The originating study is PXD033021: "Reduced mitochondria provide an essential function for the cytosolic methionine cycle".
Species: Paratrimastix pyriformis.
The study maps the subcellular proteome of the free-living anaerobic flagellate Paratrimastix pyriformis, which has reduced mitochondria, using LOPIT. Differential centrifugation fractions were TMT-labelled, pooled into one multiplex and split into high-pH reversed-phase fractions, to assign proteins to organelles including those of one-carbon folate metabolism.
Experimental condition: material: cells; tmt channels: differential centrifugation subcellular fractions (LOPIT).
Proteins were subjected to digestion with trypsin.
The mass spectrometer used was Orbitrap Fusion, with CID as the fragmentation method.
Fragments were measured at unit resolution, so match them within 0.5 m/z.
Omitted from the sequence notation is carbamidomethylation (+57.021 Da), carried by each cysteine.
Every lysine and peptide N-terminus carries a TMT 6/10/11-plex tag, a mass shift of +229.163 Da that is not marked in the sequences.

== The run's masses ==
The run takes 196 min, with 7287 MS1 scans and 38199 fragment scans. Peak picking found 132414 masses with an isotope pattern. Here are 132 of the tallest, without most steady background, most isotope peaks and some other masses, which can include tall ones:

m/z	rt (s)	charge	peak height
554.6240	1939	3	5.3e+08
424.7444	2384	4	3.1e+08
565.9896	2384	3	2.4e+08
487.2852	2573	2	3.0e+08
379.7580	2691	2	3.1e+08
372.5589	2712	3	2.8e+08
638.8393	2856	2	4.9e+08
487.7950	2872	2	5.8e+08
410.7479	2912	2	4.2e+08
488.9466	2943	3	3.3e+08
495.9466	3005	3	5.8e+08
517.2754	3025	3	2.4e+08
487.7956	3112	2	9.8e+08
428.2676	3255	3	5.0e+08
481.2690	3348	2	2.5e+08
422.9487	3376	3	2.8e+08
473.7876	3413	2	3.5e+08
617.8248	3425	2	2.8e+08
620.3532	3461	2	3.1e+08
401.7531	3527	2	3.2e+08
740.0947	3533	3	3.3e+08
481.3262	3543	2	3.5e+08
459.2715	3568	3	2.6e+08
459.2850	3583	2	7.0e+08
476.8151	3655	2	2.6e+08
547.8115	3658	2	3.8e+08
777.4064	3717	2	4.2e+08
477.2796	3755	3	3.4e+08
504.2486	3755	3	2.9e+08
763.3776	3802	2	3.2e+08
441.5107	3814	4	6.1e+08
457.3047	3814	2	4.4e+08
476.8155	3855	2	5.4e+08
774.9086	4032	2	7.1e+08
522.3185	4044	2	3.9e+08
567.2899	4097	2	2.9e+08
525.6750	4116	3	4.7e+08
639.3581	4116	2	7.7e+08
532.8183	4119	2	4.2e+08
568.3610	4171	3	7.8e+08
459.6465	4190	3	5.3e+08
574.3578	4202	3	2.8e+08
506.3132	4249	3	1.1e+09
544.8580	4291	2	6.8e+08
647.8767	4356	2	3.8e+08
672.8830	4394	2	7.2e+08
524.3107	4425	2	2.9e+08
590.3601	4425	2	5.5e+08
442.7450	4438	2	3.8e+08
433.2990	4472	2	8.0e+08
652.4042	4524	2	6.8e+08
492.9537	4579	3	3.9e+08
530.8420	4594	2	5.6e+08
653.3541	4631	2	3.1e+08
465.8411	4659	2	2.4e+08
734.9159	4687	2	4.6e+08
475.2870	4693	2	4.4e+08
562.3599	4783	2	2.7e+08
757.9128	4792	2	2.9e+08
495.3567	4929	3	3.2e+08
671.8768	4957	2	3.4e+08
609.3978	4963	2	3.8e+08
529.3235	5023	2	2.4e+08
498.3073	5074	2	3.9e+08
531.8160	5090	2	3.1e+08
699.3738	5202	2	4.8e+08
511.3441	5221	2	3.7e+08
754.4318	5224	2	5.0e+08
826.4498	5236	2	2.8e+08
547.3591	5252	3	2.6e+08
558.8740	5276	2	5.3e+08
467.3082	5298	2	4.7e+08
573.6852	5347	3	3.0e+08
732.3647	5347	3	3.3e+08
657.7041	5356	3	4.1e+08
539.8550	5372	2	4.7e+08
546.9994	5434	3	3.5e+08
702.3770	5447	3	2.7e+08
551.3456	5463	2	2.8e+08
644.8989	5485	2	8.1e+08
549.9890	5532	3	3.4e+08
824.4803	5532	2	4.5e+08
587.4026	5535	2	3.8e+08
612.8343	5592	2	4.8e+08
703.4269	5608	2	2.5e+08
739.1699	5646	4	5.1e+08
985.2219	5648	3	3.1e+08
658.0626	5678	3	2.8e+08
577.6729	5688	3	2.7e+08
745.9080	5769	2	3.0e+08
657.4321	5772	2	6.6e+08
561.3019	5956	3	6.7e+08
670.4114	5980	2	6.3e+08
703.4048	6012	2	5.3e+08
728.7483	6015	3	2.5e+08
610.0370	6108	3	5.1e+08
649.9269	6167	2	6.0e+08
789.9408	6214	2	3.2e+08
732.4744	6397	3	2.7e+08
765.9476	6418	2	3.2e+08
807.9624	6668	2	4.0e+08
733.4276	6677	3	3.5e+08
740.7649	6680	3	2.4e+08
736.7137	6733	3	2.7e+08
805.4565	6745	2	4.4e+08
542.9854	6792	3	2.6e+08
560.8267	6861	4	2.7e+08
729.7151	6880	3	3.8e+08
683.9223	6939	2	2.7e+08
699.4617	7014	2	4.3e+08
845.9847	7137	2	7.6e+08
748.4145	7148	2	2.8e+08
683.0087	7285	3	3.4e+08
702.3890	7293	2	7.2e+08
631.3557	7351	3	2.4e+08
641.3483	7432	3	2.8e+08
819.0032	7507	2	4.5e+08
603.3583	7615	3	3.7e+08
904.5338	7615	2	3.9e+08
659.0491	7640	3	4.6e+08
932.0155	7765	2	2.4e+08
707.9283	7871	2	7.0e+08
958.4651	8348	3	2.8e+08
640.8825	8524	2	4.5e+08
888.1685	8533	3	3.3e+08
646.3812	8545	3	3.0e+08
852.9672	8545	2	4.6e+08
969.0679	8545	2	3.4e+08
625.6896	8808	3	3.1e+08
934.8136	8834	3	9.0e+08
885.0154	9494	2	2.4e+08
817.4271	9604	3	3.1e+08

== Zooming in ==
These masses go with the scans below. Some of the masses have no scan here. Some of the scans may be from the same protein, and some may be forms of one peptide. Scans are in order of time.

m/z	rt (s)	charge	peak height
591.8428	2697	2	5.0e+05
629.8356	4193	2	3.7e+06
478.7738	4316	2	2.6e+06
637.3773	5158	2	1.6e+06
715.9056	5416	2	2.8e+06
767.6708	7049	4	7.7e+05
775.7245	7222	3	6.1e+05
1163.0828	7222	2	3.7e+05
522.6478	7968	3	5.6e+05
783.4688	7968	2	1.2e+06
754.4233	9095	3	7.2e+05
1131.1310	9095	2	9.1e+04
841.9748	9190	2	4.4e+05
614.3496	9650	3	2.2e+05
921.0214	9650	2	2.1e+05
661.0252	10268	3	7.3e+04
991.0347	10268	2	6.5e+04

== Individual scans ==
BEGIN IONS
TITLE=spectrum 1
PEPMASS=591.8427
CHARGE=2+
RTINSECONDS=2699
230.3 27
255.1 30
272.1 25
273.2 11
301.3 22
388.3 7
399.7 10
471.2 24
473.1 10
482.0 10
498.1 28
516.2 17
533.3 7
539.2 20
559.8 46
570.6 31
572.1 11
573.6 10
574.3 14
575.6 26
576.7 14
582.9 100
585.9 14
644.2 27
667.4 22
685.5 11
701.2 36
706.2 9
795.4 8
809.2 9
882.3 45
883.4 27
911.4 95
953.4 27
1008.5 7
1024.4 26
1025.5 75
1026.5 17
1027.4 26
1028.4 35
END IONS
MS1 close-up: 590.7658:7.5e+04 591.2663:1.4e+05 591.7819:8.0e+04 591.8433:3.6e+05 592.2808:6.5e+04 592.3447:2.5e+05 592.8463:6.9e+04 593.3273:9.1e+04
Fragment ions: [(272.1, "y2 +PR"), (482.0, "y4 +PL"), (539.2, "y5 +G"), (667.4, "y6 +Q"), (795.4, "y7 +Q"), (882.3, "y8 +S"), (301.3, "b1 +A"), (388.3, "b2 +S"), (516.2, "b3 +Q"), (644.2, "b4 +Q"), (701.2, "b5 +G"), (911.4, "b7 +PL"), (1008.5, "b8 +P"), (498.1, "b3-H2O"), (582.9, "parent-H2O 2+"), (883.4, "y8 13C")]
Top hit: ASQQGPLPR (99%)

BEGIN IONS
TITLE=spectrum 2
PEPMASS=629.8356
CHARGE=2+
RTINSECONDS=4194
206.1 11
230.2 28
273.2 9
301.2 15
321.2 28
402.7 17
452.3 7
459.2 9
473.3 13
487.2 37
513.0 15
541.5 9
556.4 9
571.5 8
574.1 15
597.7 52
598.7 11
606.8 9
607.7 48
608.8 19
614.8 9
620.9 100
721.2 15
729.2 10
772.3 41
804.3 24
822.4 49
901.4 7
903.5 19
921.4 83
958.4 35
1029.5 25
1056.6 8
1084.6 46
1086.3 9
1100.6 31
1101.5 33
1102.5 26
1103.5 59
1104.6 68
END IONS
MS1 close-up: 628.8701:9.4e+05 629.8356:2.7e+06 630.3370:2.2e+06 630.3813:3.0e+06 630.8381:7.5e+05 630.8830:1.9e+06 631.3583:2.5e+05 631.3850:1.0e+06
Fragment ions: [(772.3, "y6"), (901.4, "y7 +E"), (958.4, "y8 +G"), (301.2, "b1 +A"), (487.2, "b3 +GE"), (574.1, "b4 +S"), (721.2, "b5 +F"), (822.4, "b6 +T"), (921.4, "b7 +V"), (1084.6, "b8 +Y"), (321.2, "y2-NH3"), (804.3, "b6-H2O"), (903.5, "b7-H2O"), (273.2, "a1"), (459.2, "a3"), (620.9, "parent-H2O 2+")]
Top hit: AGESFTVYR (99%)

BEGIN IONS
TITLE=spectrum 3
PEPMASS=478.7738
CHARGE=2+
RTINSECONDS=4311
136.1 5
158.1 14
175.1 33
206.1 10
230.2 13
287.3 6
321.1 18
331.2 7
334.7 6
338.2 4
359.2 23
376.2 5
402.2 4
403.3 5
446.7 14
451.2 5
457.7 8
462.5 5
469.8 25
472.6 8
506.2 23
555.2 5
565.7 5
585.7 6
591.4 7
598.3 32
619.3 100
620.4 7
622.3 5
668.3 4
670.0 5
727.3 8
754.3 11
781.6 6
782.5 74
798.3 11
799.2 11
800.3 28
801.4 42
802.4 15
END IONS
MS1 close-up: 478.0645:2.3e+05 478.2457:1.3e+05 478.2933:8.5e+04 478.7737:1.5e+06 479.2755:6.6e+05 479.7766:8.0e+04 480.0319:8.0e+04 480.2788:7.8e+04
Fragment ions: nothing assigned
Top hit: unidentified

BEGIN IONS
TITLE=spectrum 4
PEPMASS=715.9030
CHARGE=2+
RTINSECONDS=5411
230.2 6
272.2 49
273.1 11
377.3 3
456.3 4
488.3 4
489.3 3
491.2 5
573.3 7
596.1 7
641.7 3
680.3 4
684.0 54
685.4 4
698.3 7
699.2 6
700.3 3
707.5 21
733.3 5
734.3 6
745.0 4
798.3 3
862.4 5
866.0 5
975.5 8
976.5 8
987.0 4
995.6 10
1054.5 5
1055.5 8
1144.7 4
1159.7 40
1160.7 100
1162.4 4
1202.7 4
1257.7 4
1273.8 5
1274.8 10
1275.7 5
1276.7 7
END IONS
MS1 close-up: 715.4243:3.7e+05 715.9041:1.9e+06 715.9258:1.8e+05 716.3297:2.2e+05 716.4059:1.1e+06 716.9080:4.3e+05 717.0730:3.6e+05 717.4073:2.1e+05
Fragment ions: [(456.3, "y4"), (698.3, "y6 +QN"), (377.3, "b1 +F"), (491.2, "b2 +N"), (733.3, "b4 +LE"), (975.5, "b6 +QN"), (1055.5, "b7-NH3")]
Top hit: FNLEQNPALR (90%)

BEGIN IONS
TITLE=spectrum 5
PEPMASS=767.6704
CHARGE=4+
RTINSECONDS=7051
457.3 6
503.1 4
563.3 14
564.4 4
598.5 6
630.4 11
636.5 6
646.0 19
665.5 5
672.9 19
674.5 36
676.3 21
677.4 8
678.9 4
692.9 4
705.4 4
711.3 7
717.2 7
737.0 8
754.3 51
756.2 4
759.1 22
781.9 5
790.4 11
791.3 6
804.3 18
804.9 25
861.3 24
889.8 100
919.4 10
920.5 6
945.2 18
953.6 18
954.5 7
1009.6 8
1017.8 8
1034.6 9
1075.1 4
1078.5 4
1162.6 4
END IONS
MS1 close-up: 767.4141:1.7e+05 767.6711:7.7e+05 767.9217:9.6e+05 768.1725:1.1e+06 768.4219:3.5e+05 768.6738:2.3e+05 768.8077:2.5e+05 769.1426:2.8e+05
Fragment ions: nothing assigned
Top hit: no confident match

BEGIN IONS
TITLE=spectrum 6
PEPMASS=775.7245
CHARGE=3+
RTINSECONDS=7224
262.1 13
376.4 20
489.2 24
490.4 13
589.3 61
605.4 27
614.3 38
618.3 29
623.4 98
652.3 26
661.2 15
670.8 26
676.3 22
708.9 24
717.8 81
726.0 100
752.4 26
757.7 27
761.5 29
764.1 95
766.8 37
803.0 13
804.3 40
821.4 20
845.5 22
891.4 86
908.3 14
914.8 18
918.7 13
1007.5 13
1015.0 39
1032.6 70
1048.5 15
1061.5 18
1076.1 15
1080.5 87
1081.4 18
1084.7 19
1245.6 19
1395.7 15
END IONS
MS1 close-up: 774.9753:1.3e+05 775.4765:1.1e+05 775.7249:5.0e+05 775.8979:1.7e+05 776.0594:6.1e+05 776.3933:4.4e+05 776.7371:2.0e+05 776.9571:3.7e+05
Fragment ions: [(262.1, "y2 +SR"), (489.2, "y4 +NI"), (618.3, "y5 +E"), (804.3, "y6 +W"), (891.4, "y7 +S"), (1061.5, "y9 +GL"), (1245.6, "y11 +PS"), (623.4, "y11 2+"), (605.4, "b3 +YVI"), (821.4, "b5 +SE"), (1080.5, "b8 +SGD"), (589.3, "b9 2+ +P"), (661.2, "b11 2+ +SG"), (717.8, "b12 2+ +L"), (761.5, "b13 2+ +S"), (918.7, "b15 2+ +WE"), (1032.6, "b17 2+ +NI"), (1076.1, "b18 2+ +S"), (614.3, "y11-H2O 2+"), (652.3, "b11-H2O 2+"), (708.9, "b12-H2O 2+"), (752.4, "b13-H2O 2+"), (845.5, "b14-H2O 2+"), (908.3, "b6 or y17-H2O 2+"), (1081.4, "b8 13C")]
Top hit: YVISESGDPSGLSWENISR (99%)

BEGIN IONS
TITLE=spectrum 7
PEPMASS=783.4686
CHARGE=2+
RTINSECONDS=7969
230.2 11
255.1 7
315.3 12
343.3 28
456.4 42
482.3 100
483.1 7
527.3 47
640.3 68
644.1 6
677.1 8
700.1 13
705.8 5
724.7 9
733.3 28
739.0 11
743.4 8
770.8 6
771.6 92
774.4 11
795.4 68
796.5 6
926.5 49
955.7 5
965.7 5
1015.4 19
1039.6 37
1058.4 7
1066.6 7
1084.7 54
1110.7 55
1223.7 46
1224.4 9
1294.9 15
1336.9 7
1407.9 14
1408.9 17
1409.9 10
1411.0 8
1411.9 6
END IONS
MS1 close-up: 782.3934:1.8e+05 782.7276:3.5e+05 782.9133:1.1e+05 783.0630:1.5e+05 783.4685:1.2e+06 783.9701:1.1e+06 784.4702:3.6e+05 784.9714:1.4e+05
Fragment ions: [(482.3, "y4"), (795.4, "y7 +PSE"), (926.5, "y8 +M"), (1039.6, "y9 +L"), (1110.7, "y10 +A"), (1223.7, "y11 +L"), (343.3, "b1 +L"), (456.4, "b2 +L"), (527.3, "b3 +A"), (640.3, "b4 +L"), (771.6, "b5 +M"), (955.7, "b7 +PS"), (1084.7, "b8 +E"), (1294.9, "b10 +PL"), (255.1, "y2-NH3"), (1066.6, "b8-H2O"), (315.3, "a1"), (743.4, "a5"), (774.4, "parent-H2O 2+"), (796.5, "y7 13C")]
Top hit: LLALMPSEPLPR (99%)

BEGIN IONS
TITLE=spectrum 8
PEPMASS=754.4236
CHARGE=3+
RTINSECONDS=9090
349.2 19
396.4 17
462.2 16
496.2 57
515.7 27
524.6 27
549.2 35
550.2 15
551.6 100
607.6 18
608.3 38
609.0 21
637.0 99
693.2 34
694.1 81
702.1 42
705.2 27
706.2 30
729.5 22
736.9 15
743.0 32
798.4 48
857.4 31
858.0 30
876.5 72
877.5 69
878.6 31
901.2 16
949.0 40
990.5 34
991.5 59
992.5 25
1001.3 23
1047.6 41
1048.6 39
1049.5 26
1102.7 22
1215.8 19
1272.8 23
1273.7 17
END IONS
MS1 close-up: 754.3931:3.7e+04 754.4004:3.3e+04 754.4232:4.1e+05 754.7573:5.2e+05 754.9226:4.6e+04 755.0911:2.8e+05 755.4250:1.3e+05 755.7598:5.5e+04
Fragment ions: [(349.2, "y3 +SSR"), (462.2, "y4 +I"), (549.2, "y5 +S"), (990.5, "y10"), (496.2, "y10 2+"), (1047.6, "y11 +G"), (524.6, "y11 2+"), (693.2, "y15 2+"), (729.5, "b4"), (876.5, "b5 +F"), (857.4, "b15 2+"), (798.4, "b14-H2O 2+"), (550.2, "y5 13C")]
Top hit: LCLLFPGALGPTSGVSISSR (90%)

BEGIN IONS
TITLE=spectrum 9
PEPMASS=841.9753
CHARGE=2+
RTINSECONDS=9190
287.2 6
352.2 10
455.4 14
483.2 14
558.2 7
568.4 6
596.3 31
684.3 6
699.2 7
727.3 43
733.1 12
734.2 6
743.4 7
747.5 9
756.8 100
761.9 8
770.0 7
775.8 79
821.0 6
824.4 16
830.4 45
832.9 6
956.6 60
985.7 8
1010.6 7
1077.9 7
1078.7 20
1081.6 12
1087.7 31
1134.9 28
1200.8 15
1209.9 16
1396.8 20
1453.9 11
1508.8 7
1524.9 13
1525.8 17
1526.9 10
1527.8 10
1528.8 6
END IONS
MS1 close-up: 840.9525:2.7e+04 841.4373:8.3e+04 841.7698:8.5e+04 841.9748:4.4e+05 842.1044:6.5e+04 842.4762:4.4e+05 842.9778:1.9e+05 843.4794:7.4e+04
Fragment ions: [(956.6, "y7"), (1087.7, "y8 +M"), (1200.8, "y9 +L"), (1396.8, "y11 +PV"), (699.2, "y11 2+"), (287.2, "b1 +G"), (483.2, "b3 +PV"), (596.3, "b4 +L"), (727.3, "b5 +M"), (824.4, "b6 +P"), (1010.6, "b7 +W"), (1081.6, "b8 +A"), (1209.9, "b9 +Q"), (1508.8, "b11 +WL"), (455.4, "a3"), (568.4, "a4"), (832.9, "parent-H2O 2+")]
Top hit: GPVLMPWAQWLR (99%)

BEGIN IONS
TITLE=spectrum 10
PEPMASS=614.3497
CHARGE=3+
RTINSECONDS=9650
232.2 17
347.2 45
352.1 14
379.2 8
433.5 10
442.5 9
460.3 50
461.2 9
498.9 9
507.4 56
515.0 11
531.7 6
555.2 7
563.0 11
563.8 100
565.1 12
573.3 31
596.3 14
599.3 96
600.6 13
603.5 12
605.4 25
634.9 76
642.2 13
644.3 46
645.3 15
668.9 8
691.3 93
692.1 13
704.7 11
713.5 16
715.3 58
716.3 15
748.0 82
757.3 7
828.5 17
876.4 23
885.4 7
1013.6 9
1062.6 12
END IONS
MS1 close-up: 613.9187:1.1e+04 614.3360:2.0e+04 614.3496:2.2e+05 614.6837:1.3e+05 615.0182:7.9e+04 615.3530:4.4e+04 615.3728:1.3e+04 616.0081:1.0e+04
Fragment ions: [(232.2, "y2 +GR"), (347.2, "y3 +D"), (460.3, "y4 +L"), (573.3, "y5 +I"), (644.3, "y6 +A"), (715.3, "y7 +A"), (828.5, "y8 +L"), (642.2, "b4"), (757.3, "b5 +D"), (379.2, "b5 2+"), (885.4, "b6 +Q"), (1013.6, "b7 +Q"), (507.4, "b7 2+"), (563.8, "b8 2+ +L"), (599.3, "b9 2+ +A"), (634.9, "b10 2+ +A"), (691.3, "b11 2+ +I"), (748.0, "b12 2+ +L"), (461.2, "y4 13C"), (645.3, "y6 13C"), (716.3, "y7 13C")]
Top hit: LADIDQQLAAILDGR (99%)

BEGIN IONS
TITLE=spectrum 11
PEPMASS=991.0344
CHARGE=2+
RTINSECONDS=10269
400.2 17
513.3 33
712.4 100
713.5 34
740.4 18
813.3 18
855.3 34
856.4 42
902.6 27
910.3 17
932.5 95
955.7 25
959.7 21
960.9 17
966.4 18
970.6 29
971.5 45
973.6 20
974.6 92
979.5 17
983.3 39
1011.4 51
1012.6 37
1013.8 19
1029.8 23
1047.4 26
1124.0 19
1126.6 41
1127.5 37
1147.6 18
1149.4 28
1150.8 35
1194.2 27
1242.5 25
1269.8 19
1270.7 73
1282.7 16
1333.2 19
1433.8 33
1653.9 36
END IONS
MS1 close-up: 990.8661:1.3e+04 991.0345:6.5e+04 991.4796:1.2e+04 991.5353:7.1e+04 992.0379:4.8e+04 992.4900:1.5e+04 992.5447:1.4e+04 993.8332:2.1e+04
Fragment ions: [(712.4, "y6"), (1011.4, "y9 +ALD"), (1126.6, "y10 +D"), (400.2, "b2 +VA"), (513.3, "b3 +L"), (740.4, "b5 +NL"), (855.3, "b6 +D"), (970.6, "b7 +D"), (1269.8, "b10 +ALD"), (713.5, "y6 13C")]
Top hit: VALNLDDALDYLGFGR (90%)

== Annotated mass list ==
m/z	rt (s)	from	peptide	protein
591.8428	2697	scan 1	ASQQGPLPR	Uncharacterized protein (A0ABQ8UT70)
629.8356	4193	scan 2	AGESFTVYR	Phosphorylated CTD-interacting factor 1 (A0ABQ8U7Q3)
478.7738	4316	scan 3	unknown	-
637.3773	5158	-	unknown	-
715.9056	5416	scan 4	FNLEQNPALR	Uncharacterized protein (A0ABQ8UT70)
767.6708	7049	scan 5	unknown	-
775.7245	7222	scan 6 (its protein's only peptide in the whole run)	YVISESGDPSGLSWENISR	CBM20 domain-containing protein (A0ABQ8UMY8) (rests on one peptide)
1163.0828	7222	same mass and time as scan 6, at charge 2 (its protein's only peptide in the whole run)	YVISESGDPSGLSWENISR	CBM20 domain-containing protein (A0ABQ8UMY8) (rests on one peptide)
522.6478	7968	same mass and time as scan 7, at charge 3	LLALMPSEPLPR	Anaphase-promoting complex subunit 1 (A0ABQ8UK94)
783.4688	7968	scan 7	LLALMPSEPLPR	Anaphase-promoting complex subunit 1 (A0ABQ8UK94)
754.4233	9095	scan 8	LCLLFPGALGPTSGVSISSR	Phosphorylated CTD-interacting factor 1 (A0ABQ8U7Q3)
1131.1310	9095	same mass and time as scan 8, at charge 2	LCLLFPGALGPTSGVSISSR	Phosphorylated CTD-interacting factor 1 (A0ABQ8U7Q3)
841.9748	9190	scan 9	GPVLMPWAQWLR	Anaphase-promoting complex subunit 1 (A0ABQ8UK94)
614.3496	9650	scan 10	LADIDQQLAAILDGR	Uncharacterized protein (A0ABQ8UT70)
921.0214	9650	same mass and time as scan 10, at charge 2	LADIDQQLAAILDGR	Uncharacterized protein (A0ABQ8UT70)
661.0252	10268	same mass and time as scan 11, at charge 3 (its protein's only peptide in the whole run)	VALNLDDALDYLGFGR	Synaptic vesicle 2-related protein (A0ABQ8UUX5) (rests on one peptide)
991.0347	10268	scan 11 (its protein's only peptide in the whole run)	VALNLDDALDYLGFGR	Synaptic vesicle 2-related protein (A0ABQ8UUX5) (rests on one peptide)

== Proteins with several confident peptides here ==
- Scans 1, 4 and 10: 3 peptides of Uncharacterized protein (PAPYR_1854, A0ABQ8UT70). These scans cover residues 340-349, 491-505 and 680-688 of its 851 residues.
- Scans 2 and 8: 2 peptides of Phosphorylated CTD-interacting factor 1 (PAPYR_10961, A0ABQ8U7Q3). These scans cover residues 175-183 and 369-388 of its 866 residues.
- Scans 7 and 9: 2 peptides of Anaphase-promoting complex subunit 1 (PAPYR_4389, A0ABQ8UK94). These scans cover residues 331-342 and 1722-1733 of its 1837 residues.